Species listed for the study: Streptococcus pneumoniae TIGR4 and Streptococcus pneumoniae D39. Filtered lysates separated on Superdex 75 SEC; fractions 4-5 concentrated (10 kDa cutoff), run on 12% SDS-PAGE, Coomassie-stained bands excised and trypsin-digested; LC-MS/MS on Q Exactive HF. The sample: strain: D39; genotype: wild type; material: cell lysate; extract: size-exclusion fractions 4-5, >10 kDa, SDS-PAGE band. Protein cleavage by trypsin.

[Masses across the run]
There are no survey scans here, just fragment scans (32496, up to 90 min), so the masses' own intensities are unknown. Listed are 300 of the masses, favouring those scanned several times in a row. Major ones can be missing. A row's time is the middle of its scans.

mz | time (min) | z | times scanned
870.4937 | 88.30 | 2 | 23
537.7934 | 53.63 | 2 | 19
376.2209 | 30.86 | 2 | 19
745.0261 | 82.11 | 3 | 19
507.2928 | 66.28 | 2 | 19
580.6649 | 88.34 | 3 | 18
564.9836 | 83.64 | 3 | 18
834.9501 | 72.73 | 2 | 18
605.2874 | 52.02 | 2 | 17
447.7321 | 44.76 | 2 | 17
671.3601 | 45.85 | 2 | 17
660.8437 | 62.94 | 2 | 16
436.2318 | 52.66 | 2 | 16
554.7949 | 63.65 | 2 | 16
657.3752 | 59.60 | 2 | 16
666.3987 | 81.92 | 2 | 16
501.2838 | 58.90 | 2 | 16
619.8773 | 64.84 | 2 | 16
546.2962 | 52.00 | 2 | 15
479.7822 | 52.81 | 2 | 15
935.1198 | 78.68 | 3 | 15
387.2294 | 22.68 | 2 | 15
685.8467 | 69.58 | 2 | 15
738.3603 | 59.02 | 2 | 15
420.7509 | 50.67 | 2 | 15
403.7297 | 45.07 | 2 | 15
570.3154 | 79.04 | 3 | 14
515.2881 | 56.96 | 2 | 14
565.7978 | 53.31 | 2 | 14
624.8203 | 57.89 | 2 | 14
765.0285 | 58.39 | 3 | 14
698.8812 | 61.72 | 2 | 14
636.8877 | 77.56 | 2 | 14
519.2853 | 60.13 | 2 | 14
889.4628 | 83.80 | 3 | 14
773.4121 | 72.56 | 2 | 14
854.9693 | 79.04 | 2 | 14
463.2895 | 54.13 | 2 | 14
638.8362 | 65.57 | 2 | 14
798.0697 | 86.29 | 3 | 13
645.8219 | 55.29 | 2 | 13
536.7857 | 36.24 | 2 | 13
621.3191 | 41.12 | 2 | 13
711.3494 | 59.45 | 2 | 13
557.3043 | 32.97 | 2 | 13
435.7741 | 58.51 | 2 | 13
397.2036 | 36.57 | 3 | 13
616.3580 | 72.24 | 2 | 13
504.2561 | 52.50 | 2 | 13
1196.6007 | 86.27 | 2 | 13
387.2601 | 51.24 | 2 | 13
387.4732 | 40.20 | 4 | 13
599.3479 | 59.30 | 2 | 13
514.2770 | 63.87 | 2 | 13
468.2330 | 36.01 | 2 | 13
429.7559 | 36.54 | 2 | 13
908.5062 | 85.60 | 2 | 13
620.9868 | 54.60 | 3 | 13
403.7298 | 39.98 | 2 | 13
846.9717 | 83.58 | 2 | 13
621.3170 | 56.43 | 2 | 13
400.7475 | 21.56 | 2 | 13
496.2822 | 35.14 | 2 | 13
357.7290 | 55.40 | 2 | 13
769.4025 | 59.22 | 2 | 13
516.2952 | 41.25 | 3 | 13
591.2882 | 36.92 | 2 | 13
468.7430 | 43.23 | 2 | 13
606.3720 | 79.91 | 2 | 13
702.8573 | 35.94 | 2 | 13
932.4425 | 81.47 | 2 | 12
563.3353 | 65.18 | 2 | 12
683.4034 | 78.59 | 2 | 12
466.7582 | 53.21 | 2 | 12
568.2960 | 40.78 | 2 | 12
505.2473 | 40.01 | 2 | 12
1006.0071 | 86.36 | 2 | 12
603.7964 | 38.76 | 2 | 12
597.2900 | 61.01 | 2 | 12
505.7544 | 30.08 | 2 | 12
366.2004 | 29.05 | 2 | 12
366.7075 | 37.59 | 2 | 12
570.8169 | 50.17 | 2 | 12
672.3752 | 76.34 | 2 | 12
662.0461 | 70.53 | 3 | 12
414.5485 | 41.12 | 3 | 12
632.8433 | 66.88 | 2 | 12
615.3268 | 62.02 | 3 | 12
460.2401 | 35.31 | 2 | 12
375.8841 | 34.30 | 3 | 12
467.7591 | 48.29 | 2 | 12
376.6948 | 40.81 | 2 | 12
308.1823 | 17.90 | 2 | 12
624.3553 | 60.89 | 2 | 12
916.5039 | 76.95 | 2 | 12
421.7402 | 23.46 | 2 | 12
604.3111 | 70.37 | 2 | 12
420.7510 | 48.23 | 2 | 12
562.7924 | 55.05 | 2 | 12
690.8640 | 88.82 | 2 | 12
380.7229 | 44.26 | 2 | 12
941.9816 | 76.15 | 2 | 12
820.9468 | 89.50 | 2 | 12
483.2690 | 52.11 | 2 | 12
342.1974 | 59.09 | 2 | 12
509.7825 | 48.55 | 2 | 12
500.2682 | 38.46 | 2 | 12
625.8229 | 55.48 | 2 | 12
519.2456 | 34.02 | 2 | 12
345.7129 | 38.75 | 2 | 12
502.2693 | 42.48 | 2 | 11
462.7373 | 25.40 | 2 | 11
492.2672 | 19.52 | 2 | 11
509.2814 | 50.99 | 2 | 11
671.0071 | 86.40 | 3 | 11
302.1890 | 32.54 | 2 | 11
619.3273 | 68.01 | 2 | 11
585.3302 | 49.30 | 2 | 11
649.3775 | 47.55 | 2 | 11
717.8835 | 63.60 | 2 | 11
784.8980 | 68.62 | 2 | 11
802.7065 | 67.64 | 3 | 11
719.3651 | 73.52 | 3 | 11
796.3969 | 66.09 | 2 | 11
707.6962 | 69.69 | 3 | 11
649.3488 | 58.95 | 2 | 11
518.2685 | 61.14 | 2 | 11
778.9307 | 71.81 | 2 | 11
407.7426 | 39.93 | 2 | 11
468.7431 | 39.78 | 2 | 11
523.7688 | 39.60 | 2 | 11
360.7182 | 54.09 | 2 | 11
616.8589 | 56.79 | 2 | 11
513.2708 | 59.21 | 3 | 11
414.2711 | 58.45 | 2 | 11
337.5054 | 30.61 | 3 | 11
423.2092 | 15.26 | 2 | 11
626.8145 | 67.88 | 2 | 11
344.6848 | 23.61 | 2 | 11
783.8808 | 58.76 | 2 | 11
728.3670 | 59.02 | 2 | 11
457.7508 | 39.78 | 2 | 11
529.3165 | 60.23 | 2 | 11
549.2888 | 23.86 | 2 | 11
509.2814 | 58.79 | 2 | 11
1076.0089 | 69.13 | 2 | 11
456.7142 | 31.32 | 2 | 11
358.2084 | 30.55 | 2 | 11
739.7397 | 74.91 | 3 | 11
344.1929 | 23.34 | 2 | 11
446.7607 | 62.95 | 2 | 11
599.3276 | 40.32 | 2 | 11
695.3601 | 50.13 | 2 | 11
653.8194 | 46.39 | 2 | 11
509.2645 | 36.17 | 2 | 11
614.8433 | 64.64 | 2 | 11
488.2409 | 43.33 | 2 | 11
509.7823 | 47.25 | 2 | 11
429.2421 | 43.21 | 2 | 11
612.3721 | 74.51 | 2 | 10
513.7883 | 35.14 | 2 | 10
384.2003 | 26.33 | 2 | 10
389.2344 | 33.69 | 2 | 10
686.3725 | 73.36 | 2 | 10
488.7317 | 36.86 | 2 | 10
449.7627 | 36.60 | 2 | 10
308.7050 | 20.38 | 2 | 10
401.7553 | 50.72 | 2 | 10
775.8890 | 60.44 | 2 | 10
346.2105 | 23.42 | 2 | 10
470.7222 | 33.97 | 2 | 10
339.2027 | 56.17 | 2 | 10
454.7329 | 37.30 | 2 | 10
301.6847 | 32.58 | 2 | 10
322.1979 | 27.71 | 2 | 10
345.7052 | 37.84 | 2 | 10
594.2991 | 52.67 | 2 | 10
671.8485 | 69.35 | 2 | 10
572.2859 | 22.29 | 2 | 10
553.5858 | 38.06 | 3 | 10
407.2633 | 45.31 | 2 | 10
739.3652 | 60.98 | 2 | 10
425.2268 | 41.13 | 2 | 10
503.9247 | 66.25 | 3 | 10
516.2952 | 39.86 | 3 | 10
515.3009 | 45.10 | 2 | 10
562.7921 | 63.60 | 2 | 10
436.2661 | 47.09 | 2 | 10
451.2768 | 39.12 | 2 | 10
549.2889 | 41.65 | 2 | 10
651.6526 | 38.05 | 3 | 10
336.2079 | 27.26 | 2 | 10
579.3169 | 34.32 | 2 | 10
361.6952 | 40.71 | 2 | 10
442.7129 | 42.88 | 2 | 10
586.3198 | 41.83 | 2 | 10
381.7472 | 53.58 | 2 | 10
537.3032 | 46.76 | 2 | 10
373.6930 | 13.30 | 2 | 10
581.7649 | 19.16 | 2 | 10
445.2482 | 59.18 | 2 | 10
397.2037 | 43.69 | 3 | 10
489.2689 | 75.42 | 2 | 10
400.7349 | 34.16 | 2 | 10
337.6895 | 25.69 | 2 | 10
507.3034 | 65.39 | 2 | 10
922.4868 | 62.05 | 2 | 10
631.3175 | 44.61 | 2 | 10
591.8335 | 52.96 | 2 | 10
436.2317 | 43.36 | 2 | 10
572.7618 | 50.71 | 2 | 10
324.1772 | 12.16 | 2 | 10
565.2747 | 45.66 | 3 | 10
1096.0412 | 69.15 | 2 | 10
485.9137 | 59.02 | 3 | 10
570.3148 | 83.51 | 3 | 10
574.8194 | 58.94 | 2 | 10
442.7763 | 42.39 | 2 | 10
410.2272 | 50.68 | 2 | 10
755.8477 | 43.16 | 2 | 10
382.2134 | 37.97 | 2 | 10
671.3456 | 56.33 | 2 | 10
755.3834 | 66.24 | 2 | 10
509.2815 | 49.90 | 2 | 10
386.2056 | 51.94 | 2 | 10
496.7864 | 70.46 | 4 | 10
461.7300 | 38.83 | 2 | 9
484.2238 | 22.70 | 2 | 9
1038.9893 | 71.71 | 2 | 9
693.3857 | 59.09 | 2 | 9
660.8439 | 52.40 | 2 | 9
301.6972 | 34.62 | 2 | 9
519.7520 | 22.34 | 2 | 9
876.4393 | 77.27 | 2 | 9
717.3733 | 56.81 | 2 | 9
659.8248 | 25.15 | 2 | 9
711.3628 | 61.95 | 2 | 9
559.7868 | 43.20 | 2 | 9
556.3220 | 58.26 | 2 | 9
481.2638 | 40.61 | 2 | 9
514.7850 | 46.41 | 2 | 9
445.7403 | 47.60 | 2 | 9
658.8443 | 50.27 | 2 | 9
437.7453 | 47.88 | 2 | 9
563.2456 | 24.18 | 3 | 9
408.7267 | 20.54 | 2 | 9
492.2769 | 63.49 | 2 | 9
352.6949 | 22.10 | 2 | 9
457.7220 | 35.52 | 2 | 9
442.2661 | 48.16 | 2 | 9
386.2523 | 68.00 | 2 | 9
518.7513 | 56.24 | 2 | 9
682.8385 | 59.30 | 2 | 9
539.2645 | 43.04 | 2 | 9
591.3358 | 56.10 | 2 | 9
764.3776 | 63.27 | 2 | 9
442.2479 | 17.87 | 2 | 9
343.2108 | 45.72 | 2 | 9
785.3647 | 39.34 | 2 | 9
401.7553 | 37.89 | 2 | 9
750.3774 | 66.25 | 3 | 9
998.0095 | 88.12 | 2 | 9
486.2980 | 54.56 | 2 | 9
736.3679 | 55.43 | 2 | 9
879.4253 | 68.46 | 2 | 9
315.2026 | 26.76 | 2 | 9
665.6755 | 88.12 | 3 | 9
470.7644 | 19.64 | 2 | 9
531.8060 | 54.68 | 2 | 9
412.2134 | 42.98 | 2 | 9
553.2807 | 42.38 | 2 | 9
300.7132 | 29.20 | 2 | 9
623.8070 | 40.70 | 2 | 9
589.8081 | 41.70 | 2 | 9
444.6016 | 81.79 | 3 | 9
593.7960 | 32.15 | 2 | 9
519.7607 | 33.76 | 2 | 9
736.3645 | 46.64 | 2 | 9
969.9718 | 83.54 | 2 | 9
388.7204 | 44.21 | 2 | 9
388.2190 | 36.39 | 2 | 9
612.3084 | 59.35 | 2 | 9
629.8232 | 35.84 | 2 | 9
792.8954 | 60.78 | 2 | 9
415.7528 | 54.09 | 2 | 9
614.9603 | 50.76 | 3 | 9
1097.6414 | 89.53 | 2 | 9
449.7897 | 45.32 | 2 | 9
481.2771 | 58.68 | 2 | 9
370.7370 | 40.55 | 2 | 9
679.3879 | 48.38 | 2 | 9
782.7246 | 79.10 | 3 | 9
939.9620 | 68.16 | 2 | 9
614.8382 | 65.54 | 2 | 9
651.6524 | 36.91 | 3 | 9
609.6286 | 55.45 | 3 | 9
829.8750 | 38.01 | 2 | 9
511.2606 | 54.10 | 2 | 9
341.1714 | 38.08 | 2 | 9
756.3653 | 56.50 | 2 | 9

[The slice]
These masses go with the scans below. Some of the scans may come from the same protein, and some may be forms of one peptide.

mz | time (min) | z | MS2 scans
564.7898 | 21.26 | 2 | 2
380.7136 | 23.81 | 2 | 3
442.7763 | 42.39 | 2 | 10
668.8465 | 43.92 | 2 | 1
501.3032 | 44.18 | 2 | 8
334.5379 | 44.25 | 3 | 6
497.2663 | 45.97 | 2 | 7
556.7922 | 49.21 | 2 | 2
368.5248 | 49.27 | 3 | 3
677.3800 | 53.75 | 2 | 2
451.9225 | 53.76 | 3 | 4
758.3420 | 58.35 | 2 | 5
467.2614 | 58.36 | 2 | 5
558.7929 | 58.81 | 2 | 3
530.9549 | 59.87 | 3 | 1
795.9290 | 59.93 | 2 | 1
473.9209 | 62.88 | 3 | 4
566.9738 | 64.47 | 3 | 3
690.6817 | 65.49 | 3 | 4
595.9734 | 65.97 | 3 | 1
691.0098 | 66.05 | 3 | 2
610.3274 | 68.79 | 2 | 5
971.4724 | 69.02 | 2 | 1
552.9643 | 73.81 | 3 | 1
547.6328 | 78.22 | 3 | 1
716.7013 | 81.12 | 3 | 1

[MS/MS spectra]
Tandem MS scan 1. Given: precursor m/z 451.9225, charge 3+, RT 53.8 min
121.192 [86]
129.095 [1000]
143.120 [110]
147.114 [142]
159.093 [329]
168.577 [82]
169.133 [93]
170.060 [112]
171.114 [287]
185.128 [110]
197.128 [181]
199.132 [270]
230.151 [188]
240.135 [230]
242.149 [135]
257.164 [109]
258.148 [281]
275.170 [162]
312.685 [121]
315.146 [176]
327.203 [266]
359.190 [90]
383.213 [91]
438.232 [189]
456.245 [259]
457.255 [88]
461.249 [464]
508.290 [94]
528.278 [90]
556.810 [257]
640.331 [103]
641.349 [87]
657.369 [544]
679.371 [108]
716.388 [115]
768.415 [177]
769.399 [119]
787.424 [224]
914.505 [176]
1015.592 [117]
Interpreted peaks: 147.114 (y1 +K); 275.170 (y2 +Q); 461.249 (y3 +W); 657.369 (y5 +PV); 914.505 (y7 +KE); 508.290 (y8(2+) +T); 556.810 (y9(2+) +P); 242.149 (b3 +AGL); 258.148 (y2-17); 768.415 (y6-18); 769.399 (y6-17); 679.371 (b7-18); 327.203 (internal-PTK); 359.190 (internal-TKE); 456.245 (internal-PTKE); 159.093 (Imm-W)
Proposed sequence: AGLPTKEPVWQK - 99%

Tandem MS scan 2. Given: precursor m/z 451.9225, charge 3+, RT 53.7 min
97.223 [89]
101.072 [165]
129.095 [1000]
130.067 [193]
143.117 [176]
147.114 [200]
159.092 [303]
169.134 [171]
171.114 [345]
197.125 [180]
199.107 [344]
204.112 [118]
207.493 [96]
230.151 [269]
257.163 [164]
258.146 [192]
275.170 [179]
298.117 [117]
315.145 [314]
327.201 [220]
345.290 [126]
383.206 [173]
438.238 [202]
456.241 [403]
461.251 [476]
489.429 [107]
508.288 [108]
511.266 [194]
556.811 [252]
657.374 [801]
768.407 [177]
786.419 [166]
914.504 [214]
Same precursor as scan 1 and at about the same time. Recurring here: that scan's y1, y2, y3, y5, y7, y8(2+) and y9(2+).
Interpreted peaks: 147.114 (y1 +K); 275.170 (y2 +Q); 461.251 (y3 +W); 657.374 (y5 +PV); 786.419 (y6 +E); 914.504 (y7 +K); 508.288 (y8(2+) +T); 556.811 (y9(2+) +P); 257.163 (y2-18); 258.146 (y2-17); 768.407 (y6-18); 101.072 (a2); 327.201 (internal-PTK); 383.206 (internal-PVW); 511.266 (internal-PVWQ); 159.092 (Imm-W)
Proposed sequence: AGLPTKEPVWQK - 99%

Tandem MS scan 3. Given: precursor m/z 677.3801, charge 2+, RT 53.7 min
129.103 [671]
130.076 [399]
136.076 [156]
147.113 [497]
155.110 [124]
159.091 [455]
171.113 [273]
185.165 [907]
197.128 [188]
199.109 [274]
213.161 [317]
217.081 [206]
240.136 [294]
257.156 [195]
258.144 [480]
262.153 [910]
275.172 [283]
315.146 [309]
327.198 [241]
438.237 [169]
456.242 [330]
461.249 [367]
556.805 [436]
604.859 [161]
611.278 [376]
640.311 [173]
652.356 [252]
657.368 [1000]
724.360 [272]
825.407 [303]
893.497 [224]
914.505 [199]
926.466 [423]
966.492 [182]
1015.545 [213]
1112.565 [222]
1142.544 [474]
The same neutral mass as scan 1, at another charge and at about the same time. Recurring here: scan 1's y1, y2, y3, y5, y7 and y9(2+).
Interpreted peaks: 147.113 (y1 +K); 275.172 (y2 +Q); 461.249 (y3 +W); 657.368 (y5 +PV); 914.505 (y7 +KE); 1015.545 (y8 +T); 556.805 (y9(2+) +P); 893.497 (b9); 129.103 (y1-18); 258.144 (y2-17); 327.198 (internal-PTK); 456.242 (internal-PTKE); 159.091 (Imm-W)
Proposed sequence: AGLPTKEPVWQK - 99%

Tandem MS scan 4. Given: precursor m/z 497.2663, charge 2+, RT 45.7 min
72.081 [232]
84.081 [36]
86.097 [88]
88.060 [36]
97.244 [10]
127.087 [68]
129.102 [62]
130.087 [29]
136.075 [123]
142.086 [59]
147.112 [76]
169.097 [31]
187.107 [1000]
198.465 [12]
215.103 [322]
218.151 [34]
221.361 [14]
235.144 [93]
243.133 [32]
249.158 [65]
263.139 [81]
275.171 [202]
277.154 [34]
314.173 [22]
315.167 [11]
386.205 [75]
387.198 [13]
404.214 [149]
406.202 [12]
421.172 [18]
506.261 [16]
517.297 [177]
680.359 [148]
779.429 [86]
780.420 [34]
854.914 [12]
Interpreted peaks: 147.112 (y1 +K); 218.151 (y2 +A); 275.171 (y3 +G); 404.214 (y4 +E); 517.297 (y5 +I); 680.359 (y6 +Y); 779.429 (y7 +V); 215.103 (b2 +DV); 314.173 (b3 +V); 129.102 (y1-18); 130.087 (y1-17); 386.205 (y4-18); 187.107 (a2); 235.144 (internal-VY-28); 243.133 (internal-IE); 249.158 (internal-YI-28); 263.139 (internal-VY); 277.154 (internal-YI); 72.081 (Imm-V); 84.081 (Imm-K-17); 86.097 (Imm-L/I); 136.075 (Imm-Y)
Proposed sequence: DVVYIEGAK - 99%

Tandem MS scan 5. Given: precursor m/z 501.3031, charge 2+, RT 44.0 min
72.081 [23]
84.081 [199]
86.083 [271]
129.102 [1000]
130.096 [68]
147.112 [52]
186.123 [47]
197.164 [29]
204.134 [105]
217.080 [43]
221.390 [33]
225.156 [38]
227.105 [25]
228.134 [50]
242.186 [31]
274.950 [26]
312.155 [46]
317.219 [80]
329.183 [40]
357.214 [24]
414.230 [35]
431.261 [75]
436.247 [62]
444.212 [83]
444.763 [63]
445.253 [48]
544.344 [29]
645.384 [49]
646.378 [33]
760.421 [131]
Interpreted peaks: 147.112 (y1 +K); 204.134 (y2 +G); 317.219 (y3 +L); 431.261 (y4 +N); 544.344 (y5 +L); 645.384 (y6 +T); 760.421 (y7 +D); 444.763 (y8(2+) +K); 242.186 (b2 +LK); 357.214 (b3 +D); 129.102 (y1-18); 186.123 (y2-18); 414.230 (y4-17); 436.247 (y8-17(2+)); 225.156 (b2-17); 329.183 (internal-TLN); 444.212 (internal-DTLN); 84.081 (Imm-K-17)
Proposed sequence: LKDTLNLGK - 99%

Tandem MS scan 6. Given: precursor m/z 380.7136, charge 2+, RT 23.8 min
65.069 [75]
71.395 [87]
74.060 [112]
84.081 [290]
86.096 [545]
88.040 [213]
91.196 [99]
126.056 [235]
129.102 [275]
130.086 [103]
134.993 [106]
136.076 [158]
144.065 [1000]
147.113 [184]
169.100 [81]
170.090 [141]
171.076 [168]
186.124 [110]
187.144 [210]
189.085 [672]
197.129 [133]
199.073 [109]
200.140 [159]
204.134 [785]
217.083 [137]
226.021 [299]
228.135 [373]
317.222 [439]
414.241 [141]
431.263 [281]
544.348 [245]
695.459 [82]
Compared with scan 5, this peptide measures about 241.18 Da lighter. The peaks in common include that scan's y1, y2, y3, y4 and y5.
Interpreted peaks: 147.113 (y1 +K); 204.134 (y2 +G); 317.222 (y3 +L); 431.263 (y4 +N); 544.348 (y5 +L); 217.083 (b2 +DT); 129.102 (y1-18); 130.086 (y1-17); 186.124 (y2-18); 414.241 (y4-17); 199.073 (b2-18); 88.040 (a1); 189.085 (a2); 200.140 (internal-LN-28); 228.135 (internal-LN); 74.060 (Imm-T); 84.081 (Imm-K-17); 86.096 (Imm-L/I)
Proposed sequence: DTLNLGK - 99%

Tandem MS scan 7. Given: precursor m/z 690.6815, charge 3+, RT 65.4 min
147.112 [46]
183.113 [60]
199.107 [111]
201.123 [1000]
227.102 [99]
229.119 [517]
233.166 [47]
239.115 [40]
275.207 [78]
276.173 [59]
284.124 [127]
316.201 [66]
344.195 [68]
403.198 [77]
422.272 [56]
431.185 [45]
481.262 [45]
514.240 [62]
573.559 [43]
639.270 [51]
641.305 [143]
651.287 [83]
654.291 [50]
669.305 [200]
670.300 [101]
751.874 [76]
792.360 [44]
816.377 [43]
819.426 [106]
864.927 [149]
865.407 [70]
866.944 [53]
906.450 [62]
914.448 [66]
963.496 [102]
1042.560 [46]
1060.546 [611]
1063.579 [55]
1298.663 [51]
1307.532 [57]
Interpreted peaks: 147.112 (y1 +K); 275.207 (y2 +K); 422.272 (y3 +F); 819.426 (y7); 906.450 (y8 +S); 963.496 (y9 +G); 1060.546 (y10 +P); 1298.663 (y12 +TH); 751.874 (y14(2+) +GF); 864.927 (y16(2+) +PE); 229.119 (b2 +DL); 641.305 (y12-17(2+)); 816.377 (b16-17(2+)); 201.123 (a2); 199.107 (internal-PE-28); 227.102 (internal-PE); 239.115 (internal-TH); 276.173 (internal-FK); 284.124 (internal-PEG)
Proposed sequence: DLLPEGFTHPGSPNGEFKK - 99%

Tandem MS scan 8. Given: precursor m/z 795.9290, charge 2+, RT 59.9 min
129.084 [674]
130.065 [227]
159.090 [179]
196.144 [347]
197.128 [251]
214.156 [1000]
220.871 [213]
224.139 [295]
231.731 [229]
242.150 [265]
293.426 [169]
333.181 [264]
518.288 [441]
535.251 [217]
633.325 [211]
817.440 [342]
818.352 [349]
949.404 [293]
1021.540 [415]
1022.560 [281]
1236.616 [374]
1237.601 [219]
Interpreted peaks: 333.181 (y3 +GEK); 518.288 (y5 +GK); 633.325 (y6 +D); 817.440 (y8 +AL); 1021.540 (y10 +GF); 1236.616 (y12 +SQ); 242.150 (b2 +QI); 224.139 (b2-18); 214.156 (a2)
Proposed sequence: QILSQGFALDGKGEK - 99%

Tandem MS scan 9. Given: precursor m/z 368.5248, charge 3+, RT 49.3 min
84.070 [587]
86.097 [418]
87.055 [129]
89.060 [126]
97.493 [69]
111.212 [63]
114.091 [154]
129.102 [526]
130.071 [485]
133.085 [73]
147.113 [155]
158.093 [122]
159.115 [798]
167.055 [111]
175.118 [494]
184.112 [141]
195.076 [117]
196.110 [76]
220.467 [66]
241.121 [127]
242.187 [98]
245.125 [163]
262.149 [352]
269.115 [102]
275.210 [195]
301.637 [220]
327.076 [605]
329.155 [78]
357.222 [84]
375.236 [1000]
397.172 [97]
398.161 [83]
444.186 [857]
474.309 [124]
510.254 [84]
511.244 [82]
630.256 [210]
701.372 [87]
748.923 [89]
Interpreted peaks: 175.118 (y1 +R); 262.149 (y2 +S); 375.236 (y3 +I); 474.309 (y4 +V); 329.155 (b3 +DRG); 444.186 (b4 +D); 630.256 (b5 +W); 158.093 (y1-17); 245.125 (y2-17); 357.222 (y3-18); 86.097 (Imm-L/I)
Proposed sequence: DRGDWVISR - 99%

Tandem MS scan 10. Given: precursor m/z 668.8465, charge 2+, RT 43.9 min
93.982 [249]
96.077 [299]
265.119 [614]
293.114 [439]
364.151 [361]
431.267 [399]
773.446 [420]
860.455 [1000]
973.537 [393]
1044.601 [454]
Interpreted peaks: 431.267 (y3 +KQR); 860.455 (y7); 973.537 (y8 +L); 293.114 (b2 +EY); 364.151 (b3 +A); 265.119 (a2)
Proposed sequence: EYALSQVDKQR - 90%

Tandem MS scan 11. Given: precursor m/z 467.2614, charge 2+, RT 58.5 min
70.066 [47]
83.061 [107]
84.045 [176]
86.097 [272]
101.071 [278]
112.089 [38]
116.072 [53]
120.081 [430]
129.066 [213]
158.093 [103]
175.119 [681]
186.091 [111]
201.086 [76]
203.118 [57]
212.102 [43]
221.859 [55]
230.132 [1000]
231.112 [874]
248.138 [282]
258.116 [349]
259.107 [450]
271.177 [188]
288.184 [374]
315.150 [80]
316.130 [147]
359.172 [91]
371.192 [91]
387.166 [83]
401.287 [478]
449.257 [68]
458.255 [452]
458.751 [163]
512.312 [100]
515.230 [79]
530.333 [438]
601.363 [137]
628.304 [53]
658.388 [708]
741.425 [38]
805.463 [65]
Interpreted peaks: 175.119 (y1 +R); 401.287 (y3 +IL); 530.333 (y4 +E); 601.363 (y5 +A); 658.388 (y6 +G); 805.463 (y7 +F); 158.093 (y1-17); 271.177 (y2-17); 512.312 (y4-18); 259.107 (b2-17); 315.150 (b3-18); 316.130 (b3-17); 387.166 (b4-17); 515.230 (b5-18); 628.304 (b6-18); 101.071 (a1); 248.138 (a2); 458.255 (parent-18(2+)); 458.751 (parent-17(2+)); 129.066 (internal-GA); 201.086 (internal-AE); 371.192 (internal-GAEI); 84.045 (Imm-E-18); 86.097 (Imm-L/I); 120.081 (Imm-F)
Proposed sequence: QFGAEILR - 99%

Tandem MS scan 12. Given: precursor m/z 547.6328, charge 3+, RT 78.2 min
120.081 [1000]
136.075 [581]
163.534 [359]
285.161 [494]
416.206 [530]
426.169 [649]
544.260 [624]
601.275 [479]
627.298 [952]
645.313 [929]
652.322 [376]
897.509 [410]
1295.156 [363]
Interpreted peaks: 897.509 (y7); 416.206 (b3 +RQM); 544.260 (b4 +Q); 645.313 (b5 +T); 627.298 (b5-18); 426.169 (internal-FYD); 120.081 (Imm-F); 136.075 (Imm-Y)
Proposed sequence: RQMQTVFYDILVK - 90%

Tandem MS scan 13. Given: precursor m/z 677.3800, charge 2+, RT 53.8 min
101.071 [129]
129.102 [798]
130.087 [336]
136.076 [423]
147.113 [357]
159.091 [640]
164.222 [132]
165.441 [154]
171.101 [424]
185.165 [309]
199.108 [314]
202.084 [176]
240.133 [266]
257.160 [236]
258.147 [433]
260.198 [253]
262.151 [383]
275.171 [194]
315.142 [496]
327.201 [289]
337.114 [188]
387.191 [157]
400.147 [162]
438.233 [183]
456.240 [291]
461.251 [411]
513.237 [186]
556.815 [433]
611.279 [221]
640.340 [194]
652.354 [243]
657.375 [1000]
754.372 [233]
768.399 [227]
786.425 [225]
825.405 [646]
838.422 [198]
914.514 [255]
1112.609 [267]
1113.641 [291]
Same precursor as scan 3 and at about the same time. Recurring here: that scan's y1, y2, y3, y5, y7 and y9(2+).
Interpreted peaks: 147.113 (y1 +K); 275.171 (y2 +Q); 461.251 (y3 +W); 657.375 (y5 +PV); 786.425 (y6 +E); 914.514 (y7 +K); 1112.609 (y9 +PT); 556.815 (y9(2+)); 129.102 (y1-18); 130.087 (y1-17); 257.160 (y2-18); 258.147 (y2-17); 640.340 (y5-17); 768.399 (y6-18); 101.071 (a2); 199.108 (internal-PT); 327.201 (internal-PTK); 159.091 (Imm-W)
Proposed sequence: AGLPTKEPVWQK - 99%

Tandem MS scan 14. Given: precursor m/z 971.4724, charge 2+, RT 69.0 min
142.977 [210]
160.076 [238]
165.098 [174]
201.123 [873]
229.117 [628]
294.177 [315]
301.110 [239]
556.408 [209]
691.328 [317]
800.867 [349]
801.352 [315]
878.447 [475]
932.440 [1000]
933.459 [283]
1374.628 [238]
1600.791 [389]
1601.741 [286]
Compared with scan 7, the neutral mass is about 128.09 Da lighter. Recurring here: that scan's b2. Shifted by that mass, divided by the ion's charge: scan 7's y3 to 294.177 (y2 here), y7 to 691.328 (y6 here), y10 to 932.440 (y9 here), y16(2+) to 800.867 (y15(2+) here).
Interpreted peaks: 294.177 (y2 +FK); 691.328 (y6); 932.440 (y9 +PGS); 1374.628 (y13); 800.867 (y15(2+) +PE); 229.117 (b2 +DL); 201.123 (a2); 301.110 (internal-NGE)
Proposed sequence: DLLPEGFTHPGSPNGEFK - 90%

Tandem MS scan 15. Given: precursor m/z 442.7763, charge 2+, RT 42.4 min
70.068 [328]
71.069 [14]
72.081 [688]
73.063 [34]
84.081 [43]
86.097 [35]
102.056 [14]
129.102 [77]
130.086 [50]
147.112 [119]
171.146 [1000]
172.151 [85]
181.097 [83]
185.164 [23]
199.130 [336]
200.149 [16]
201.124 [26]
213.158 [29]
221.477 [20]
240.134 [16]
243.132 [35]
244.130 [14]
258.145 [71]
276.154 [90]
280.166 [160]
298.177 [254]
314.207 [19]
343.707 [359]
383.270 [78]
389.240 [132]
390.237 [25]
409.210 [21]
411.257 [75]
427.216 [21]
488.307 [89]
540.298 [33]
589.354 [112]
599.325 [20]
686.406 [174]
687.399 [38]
Interpreted peaks: 147.112 (y1 +K); 276.154 (y2 +E); 389.240 (y3 +I); 488.307 (y4 +V); 589.354 (y5 +T); 686.406 (y6 +P); 343.707 (y6(2+)); 129.102 (y1-18); 130.086 (y1-17); 258.145 (y2-18); 185.164 (internal-VI-28); 201.124 (internal-TV); 213.158 (internal-VI); 243.132 (internal-IE); 280.166 (internal-VPT-18); 298.177 (internal-VPT); 314.207 (internal-TVI); 411.257 (internal-PTVI); 540.298 (internal-PTVIE); 72.081 (Imm-V); 84.081 (Imm-K-17); 86.097 (Imm-L/I); 102.056 (Imm-E)
Proposed sequence: VVPTVIEK - 98%

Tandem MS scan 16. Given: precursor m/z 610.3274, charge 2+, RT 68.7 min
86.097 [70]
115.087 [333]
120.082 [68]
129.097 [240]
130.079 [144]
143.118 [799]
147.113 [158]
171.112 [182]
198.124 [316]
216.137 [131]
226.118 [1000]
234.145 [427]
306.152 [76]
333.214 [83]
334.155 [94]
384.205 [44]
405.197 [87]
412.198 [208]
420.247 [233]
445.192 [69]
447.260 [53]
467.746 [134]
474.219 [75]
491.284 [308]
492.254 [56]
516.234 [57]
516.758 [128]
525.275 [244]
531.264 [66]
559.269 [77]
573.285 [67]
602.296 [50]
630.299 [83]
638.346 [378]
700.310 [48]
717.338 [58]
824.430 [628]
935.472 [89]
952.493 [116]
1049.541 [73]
Interpreted peaks: 147.113 (y1 +K); 234.145 (y2 +S); 333.214 (y3 +V); 420.247 (y4 +S); 491.284 (y5 +A); 638.346 (y6 +F); 824.430 (y7 +W); 952.493 (y8 +Q); 1049.541 (y9 +P); 525.275 (y9(2+)); 171.112 (b2 +AV); 216.137 (y2-18); 467.746 (y8-18(2+)); 516.758 (y9-17(2+)); 143.118 (a2); 198.124 (internal-PQ-28); 226.118 (internal-PQ); 334.155 (internal-WF); 412.198 (internal-PQW); 559.269 (internal-PQWF); 630.299 (internal-PQWFA); 717.338 (internal-PQWFAS); 120.082 (Imm-F)
Proposed sequence: AVPQWFASVSK - 99%

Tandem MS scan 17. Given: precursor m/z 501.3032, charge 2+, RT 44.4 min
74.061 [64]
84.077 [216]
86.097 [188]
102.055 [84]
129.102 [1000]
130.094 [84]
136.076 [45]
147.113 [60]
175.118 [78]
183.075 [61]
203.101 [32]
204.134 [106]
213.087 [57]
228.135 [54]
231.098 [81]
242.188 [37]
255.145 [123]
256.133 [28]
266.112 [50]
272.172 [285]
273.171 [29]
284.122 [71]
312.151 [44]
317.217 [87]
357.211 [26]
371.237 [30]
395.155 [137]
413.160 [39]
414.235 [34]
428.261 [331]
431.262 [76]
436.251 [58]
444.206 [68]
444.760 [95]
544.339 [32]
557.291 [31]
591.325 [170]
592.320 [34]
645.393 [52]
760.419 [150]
Same precursor as scan 5 and at about the same time. Recurring here: scan 5's y1, y2, y3, y4, y5, y6, y7 and y8(2+).
Interpreted peaks: 147.113 (y1 +K); 204.134 (y2 +G); 317.217 (y3 +L); 431.262 (y4 +N); 544.339 (y5 +L); 645.393 (y6 +T); 760.419 (y7 +D); 444.760 (y8(2+) +K); 242.188 (b2 +LK); 357.211 (b3 +D); 129.102 (y1-18); 414.235 (y4-17); 436.251 (y8-17(2+)); 444.206 (internal-DTLN); 74.061 (Imm-T); 86.097 (Imm-L/I)
Proposed sequence: LKDTLNLGK - 99%

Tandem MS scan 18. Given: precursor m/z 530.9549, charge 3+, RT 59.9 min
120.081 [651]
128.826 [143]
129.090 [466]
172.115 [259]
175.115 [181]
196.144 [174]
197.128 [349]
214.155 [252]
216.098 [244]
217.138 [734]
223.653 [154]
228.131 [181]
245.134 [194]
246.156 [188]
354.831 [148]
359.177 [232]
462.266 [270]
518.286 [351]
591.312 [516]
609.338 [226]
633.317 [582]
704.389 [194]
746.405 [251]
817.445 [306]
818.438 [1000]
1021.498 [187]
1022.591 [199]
The same neutral mass as scan 8, at another charge and at about the same time. The peaks in common include scan 8's y5, y6 and y8.
Interpreted peaks: 518.286 (y5); 633.317 (y6 +D); 746.405 (y7 +L); 817.445 (y8 +A); 609.338 (b6-18); 214.155 (a2); 120.081 (Imm-F)
Proposed sequence: QILSQGFALDGKGEK - 90%
Probable second peptide in the scan: MINIESVTR (2+, m/z 531.78): 245.134 (b2); 359.177 (b3); 462.266 (y4); 591.312 (y5); 704.389 (y6); 818.438 (y7)

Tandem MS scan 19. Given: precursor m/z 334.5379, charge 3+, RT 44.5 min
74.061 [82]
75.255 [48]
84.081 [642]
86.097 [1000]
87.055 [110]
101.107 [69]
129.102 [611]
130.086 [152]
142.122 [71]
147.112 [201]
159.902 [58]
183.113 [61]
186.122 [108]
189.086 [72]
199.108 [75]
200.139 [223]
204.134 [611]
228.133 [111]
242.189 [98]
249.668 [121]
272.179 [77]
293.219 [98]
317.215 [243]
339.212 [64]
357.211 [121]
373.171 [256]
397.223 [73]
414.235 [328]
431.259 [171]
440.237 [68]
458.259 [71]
Same neutral mass as scan 17, in a different charge state and at about the same time. Recurring here: that scan's b2, b3, y1, y2, y3 and y4.
Interpreted peaks: 147.112 (y1 +K); 74.061 (y1(2+)); 204.134 (y2 +G); 317.215 (y3 +L); 431.259 (y4 +N); 242.189 (b2 +LK); 357.211 (b3 +D); 458.259 (b4 +T); 129.102 (y1-18); 130.086 (y1-17); 186.122 (y2-18); 414.235 (y4-17); 200.139 (internal-LN-28); 228.133 (internal-LN); 84.081 (Imm-K-17); 86.097 (Imm-L/I); 87.055 (Imm-N); 101.107 (Imm-K)
Proposed sequence: LKDTLNLGK - 99%

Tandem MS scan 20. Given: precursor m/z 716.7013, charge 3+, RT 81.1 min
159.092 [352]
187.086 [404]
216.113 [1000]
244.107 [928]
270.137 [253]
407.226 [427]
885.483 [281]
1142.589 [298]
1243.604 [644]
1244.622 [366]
Interpreted peaks: 407.226 (y3 +PYK); 1142.589 (y11); 244.107 (b2 +GW); 216.113 (a2); 159.092 (Imm-W)
Proposed sequence: GWFNSSLITSVANHGVAPYK - 60%

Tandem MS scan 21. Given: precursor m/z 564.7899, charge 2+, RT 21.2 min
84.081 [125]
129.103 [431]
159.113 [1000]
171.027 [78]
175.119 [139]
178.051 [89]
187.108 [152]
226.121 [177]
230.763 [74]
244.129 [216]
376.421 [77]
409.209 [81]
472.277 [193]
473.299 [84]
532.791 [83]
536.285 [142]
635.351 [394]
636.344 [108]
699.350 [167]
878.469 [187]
Interpreted peaks: 175.119 (y1 +R); 536.285 (y4 +M(ox)TI); 699.350 (y5 +Y); 187.108 (b2 +SV); 635.351 (y5-64); 878.469 (y7-64); 159.113 (a2); 532.791 (parent-64(2+)); 244.129 (internal-DK); 84.081 (Imm-K-17)
Proposed sequence: SVDKYM(ox)TIR - 99%

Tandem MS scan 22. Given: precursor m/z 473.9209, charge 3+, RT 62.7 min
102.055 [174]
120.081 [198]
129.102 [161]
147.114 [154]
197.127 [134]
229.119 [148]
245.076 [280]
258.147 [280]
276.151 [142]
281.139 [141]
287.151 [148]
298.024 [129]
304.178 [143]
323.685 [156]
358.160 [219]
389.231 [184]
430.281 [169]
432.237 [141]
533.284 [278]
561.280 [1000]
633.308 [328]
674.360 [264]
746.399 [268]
Interpreted peaks: 147.114 (y1 +K); 276.151 (y2 +E); 633.308 (y5 +DEI); 746.399 (y6 +L); 304.178 (b2 +FR); 432.237 (b3 +Q); 561.280 (b4 +E); 281.139 (b4(2+)); 674.360 (b5 +I); 129.102 (y1-18); 258.147 (y2-18); 287.151 (b2-17); 533.284 (a4); 229.119 (internal-LD); 245.076 (internal-DE); 358.160 (internal-LDE); 102.055 (Imm-E); 120.081 (Imm-F)
Proposed sequence: FRQEILDEIEK - 99%

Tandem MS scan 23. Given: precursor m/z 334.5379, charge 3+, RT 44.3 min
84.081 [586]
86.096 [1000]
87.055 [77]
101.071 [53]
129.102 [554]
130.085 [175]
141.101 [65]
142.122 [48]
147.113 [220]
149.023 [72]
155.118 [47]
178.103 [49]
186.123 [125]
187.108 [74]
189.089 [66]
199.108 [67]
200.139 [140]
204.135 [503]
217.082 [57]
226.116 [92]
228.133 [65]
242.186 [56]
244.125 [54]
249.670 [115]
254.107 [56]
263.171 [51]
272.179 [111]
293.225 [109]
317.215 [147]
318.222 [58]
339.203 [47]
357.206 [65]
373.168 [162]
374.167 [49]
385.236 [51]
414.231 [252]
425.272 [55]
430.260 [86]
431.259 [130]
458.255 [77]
The same precursor as scan 19 and at about the same time. Shared peaks include scan 19's b2, b4, y1, y2, y3 and y4.
Interpreted peaks: 147.113 (y1 +K); 204.135 (y2 +G); 317.215 (y3 +L); 431.259 (y4 +N); 242.186 (b2 +LK); 458.255 (b4 +DT); 129.102 (y1-18); 130.085 (y1-17); 186.123 (y2-18); 187.108 (y2-17); 414.231 (y4-17); 339.203 (b3-18); 189.089 (internal-DT-28); 200.139 (internal-LN-28); 217.082 (internal-DT); 228.133 (internal-LN); 84.081 (Imm-K-17); 86.096 (Imm-L/I); 87.055 (Imm-N)
Proposed sequence: LKDTLNLGK - 99%

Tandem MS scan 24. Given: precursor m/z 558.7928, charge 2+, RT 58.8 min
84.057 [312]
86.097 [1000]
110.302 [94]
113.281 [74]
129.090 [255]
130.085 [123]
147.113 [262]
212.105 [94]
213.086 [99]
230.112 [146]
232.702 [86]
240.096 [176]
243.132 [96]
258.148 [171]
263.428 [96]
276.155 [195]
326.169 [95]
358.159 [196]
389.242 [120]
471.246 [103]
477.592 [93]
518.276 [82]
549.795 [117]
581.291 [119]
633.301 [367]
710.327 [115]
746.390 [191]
Relative to scan 22, the neutral mass is about 303.17 Da lighter. The peaks in common include that scan's y1, y2, y5 and y6.
Interpreted peaks: 147.113 (y1 +K); 276.155 (y2 +E); 389.242 (y3 +I); 518.276 (y4 +E); 633.301 (y5 +D); 746.390 (y6 +L); 130.085 (y1-17); 258.148 (y2-18); 240.096 (b2-18); 581.291 (b5-18); 710.327 (b6-18); 230.112 (a2); 549.795 (parent-18(2+)); 243.132 (internal-EI); 358.159 (internal-LDE); 471.246 (internal-EILD); 86.097 (Imm-L/I)
Proposed sequence: QEILDEIEK - 99%

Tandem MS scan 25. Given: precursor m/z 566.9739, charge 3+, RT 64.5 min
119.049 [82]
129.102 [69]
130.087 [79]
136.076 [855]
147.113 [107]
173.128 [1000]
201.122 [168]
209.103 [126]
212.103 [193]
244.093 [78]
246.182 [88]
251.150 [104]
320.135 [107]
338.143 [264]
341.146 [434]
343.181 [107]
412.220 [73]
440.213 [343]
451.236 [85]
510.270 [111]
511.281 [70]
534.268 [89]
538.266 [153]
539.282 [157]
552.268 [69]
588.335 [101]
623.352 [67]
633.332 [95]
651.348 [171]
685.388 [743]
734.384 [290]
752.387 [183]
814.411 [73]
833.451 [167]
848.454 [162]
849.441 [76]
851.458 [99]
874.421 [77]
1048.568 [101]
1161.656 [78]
Interpreted peaks: 147.113 (y1 +K); 246.182 (y2 +V); 173.128 (y3(2+) +V); 588.335 (y5 +NE); 685.388 (y6 +P); 848.454 (y7 +Y); 1048.568 (y9 +TV); 1161.656 (y10 +L); 201.122 (b2 +SL); 538.266 (b5 +EAH); 651.348 (b6 +L); 752.387 (b7 +T); 851.458 (b8 +V); 129.102 (y1-18); 130.087 (y1-17); 633.332 (b6-18); 734.384 (b7-18); 833.451 (b8-18); 510.270 (a5); 623.352 (a6); 209.103 (internal-AH); 212.103 (internal-PN); 244.093 (internal-NE); 251.150 (internal-HL); 320.135 (internal-EAH-18); 338.143 (internal-EAH); 341.146 (internal-PNE); 440.213 (internal-PNEV); 539.282 (internal-PNEVV); 136.076 (Imm-Y)
Proposed sequence: SLEAHLTVYPNEVVK - 99%

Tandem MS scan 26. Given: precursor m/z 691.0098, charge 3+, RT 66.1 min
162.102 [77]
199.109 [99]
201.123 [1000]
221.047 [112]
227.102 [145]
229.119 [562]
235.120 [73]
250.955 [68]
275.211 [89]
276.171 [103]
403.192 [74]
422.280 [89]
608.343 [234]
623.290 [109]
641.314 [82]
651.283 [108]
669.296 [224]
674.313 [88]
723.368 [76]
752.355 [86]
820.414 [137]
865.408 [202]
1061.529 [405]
Against scan 7, the neutral mass is about 0.98 Da heavier. Recurring here: scan 7's b2, y2 and y3. Moved by the same mass, divided by the ion's charge: that scan's y7 to 820.414, y10 to 1061.529, y14(2+) to 752.355, y16(2+) to 865.408.
Interpreted peaks: 275.211 (y2 +KK); 422.280 (y3 +F); 608.343 (y5 +GE); 723.368 (y6 +N(deam)); 820.414 (y7 +P); 1061.529 (y10 +PGS); 752.355 (y14(2+)); 865.408 (y16(2+) +PE); 229.119 (b2 +DL); 641.314 (y12-18(2+)); 201.123 (a2); 199.109 (internal-PE-28); 227.102 (internal-PE); 235.120 (internal-HP); 276.171 (internal-FK); 669.296 (internal-PEGFTH); 674.313 (internal-PN(deam)GEFK)
Proposed sequence: DLLPEGFTHPGSPN(deam)GEFKK - 99%

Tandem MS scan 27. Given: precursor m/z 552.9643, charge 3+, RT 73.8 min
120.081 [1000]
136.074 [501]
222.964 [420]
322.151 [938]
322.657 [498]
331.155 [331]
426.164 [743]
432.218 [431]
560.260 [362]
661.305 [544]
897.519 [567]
Against scan 12, the neutral mass is about 15.99 Da heavier. Shared peaks include that scan's y7. Shifted by that mass: that scan's b4 to 560.260, b5 to 661.305.
Interpreted peaks: 897.519 (y7); 560.260 (b4); 661.305 (b5 +T); 331.155 (b5(2+)); 322.151 (b5-18(2+)); 426.164 (internal-FYD); 120.081 (Imm-F); 136.074 (Imm-Y)
Proposed sequence: RQM(ox)QTVFYDILVK - 90%

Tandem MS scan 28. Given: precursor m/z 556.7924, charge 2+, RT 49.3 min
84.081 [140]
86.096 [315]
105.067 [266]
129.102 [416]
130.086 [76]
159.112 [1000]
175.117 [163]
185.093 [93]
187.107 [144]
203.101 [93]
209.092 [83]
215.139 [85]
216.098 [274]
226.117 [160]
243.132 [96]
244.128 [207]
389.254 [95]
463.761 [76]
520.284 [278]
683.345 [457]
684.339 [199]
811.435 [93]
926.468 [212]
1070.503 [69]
Relative to scan 21, this peptide measures about 15.99 Da lighter. The peaks in common include scan 21's b2 and y1. Moved by the same mass: that scan's y4 to 520.284, y5 to 683.345.
Interpreted peaks: 175.117 (y1 +R); 389.254 (y3 +TI); 520.284 (y4 +M); 683.345 (y5 +Y); 811.435 (y6 +K); 926.468 (y7 +D); 187.107 (b2 +SV); 159.112 (a2); 215.139 (internal-TI); 244.128 (internal-DK); 84.081 (Imm-K-17); 86.096 (Imm-L/I)
Proposed sequence: SVDKYMTIR - 99%

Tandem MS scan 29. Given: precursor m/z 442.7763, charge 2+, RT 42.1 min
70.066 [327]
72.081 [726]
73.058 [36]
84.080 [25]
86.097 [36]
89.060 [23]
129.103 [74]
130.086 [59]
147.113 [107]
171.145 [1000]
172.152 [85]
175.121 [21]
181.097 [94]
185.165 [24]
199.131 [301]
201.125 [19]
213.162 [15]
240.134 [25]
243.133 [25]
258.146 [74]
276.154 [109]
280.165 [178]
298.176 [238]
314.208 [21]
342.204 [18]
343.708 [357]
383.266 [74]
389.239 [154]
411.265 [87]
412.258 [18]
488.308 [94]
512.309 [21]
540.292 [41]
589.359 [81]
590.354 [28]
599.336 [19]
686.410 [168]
The same precursor as scan 15 and at about the same time. Recurring here: that scan's y1, y2, y3, y4, y5, y6 and y6(2+).
Interpreted peaks: 147.113 (y1 +K); 276.154 (y2 +E); 389.239 (y3 +I); 488.308 (y4 +V); 589.359 (y5 +T); 686.410 (y6 +P); 343.708 (y6(2+)); 129.103 (y1-18); 130.086 (y1-17); 258.146 (y2-18); 185.165 (internal-VI-28); 201.125 (internal-TV); 213.162 (internal-VI); 243.133 (internal-IE); 280.165 (internal-VPT-18); 298.176 (internal-VPT); 314.208 (internal-TVI); 342.204 (internal-VIE); 70.066 (Imm-P); 72.081 (Imm-V); 84.080 (Imm-K-17); 86.097 (Imm-L/I)
Proposed sequence: VVPTVIEK - 95%

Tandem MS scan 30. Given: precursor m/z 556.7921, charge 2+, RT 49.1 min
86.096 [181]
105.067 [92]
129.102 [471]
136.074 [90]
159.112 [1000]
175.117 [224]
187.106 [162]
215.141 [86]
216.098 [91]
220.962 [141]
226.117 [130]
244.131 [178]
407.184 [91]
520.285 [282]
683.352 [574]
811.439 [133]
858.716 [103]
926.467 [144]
Same precursor as scan 28 and at about the same time. The peaks in common include scan 28's b2, y1, y4, y5, y6 and y7.
Interpreted peaks: 175.117 (y1 +R); 520.285 (y4 +MTI); 683.352 (y5 +Y); 811.439 (y6 +K); 926.467 (y7 +D); 187.106 (b2 +SV); 159.112 (a2); 86.096 (Imm-L/I); 136.074 (Imm-Y)
Proposed sequence: SVDKYMTIR - 99%

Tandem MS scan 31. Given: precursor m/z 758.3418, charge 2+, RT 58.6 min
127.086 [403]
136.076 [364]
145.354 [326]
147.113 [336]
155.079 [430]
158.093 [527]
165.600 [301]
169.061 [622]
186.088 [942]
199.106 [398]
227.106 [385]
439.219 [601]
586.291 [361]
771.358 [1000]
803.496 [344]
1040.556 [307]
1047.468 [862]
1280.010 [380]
Interpreted peaks: 147.113 (y1 +K); 439.219 (y3 +YE); 586.291 (y4 +F); 771.358 (y6 +GQ); 1047.468 (y8 +FE); 186.088 (b2 +NA); 169.061 (b2-17); 158.093 (a2); 136.076 (Imm-Y)
Proposed sequence: NAGPEFEGQFYEK - 99%

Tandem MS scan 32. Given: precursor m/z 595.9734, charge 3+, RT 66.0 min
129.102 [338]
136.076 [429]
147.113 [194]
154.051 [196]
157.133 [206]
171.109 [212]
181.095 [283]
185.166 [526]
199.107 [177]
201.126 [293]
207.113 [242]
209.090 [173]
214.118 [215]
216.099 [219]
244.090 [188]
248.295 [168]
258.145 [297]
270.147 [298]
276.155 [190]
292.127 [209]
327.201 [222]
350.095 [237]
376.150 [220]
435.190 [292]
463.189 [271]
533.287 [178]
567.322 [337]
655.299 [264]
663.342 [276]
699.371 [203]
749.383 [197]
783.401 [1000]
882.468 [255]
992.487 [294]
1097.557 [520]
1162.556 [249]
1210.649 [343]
Interpreted peaks: 147.113 (y1 +K); 567.322 (y4 +TYR); 783.401 (y6 +SE); 882.468 (y7 +V); 1097.557 (y9 +SQ); 1210.649 (y10 +L); 201.126 (b2 +IS); 463.189 (b4 +M(ox)D); 129.102 (y1-18); 435.190 (a4); 136.076 (Imm-Y)
Proposed sequence: ISM(ox)DILSQVSETYRK - 99%

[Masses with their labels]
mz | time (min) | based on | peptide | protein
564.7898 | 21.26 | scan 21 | SVDKYM(ox)TIR | ileS
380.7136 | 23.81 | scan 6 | DTLNLGK | ileS
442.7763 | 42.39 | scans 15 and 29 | VVPTVIEK | ileS
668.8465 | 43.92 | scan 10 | EYALSQVDKQR | ileS
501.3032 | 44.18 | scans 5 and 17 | LKDTLNLGK | ileS
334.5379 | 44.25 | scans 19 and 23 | LKDTLNLGK | ileS
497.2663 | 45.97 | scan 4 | DVVYIEGAK | ileS
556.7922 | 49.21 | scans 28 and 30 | SVDKYMTIR | ileS
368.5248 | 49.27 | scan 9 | DRGDWVISR | ileS
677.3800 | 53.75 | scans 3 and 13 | AGLPTKEPVWQK | ileS
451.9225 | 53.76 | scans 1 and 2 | AGLPTKEPVWQK | ileS
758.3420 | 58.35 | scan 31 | NAGPEFEGQFYEK | ileS
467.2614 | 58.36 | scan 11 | QFGAEILR | ileS
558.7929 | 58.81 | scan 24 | QEILDEIEK | ileS
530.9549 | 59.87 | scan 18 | QILSQGFALDGKGEK | ileS
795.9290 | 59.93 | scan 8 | QILSQGFALDGKGEK | ileS
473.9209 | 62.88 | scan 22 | FRQEILDEIEK | ileS
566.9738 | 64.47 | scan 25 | SLEAHLTVYPNEVVK | ileS
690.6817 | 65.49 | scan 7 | DLLPEGFTHPGSPNGEFKK | ileS
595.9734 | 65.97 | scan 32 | ISM(ox)DILSQVSETYRK | ileS
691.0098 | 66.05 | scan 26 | DLLPEGFTHPGSPN(deam)GEFKK | ileS
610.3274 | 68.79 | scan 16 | AVPQWFASVSK | ileS
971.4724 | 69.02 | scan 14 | DLLPEGFTHPGSPNGEFK | ileS
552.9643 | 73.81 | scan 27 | RQM(ox)QTVFYDILVK | ileS
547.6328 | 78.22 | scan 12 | RQMQTVFYDILVK | ileS
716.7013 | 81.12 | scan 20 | GWFNSSLITSVANHGVAPYK (uncertain) | ileS, if the peptide is right

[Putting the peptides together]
- Scans 1, 2, 3, 4, 5, 6, 7, 8, 9, 10, 11, 12, 13, 14, 15, 16, 17, 18, 19, 21, 22, 23, 24, 25, 26, 27, 28, 29, 30, 31 and 32: 19 peptides of Isoleucine--tRNA ligase (ileS, Q04JB0). These scans cover residues 3-11, 18-29, 126-136, 359-379, 408-429, 447-455, 502-520, 581-595, 612-619, 633-647, 676-684, 726-734, 739-751 and 826-840 of its 930 residues. Scan 20 may belong here too.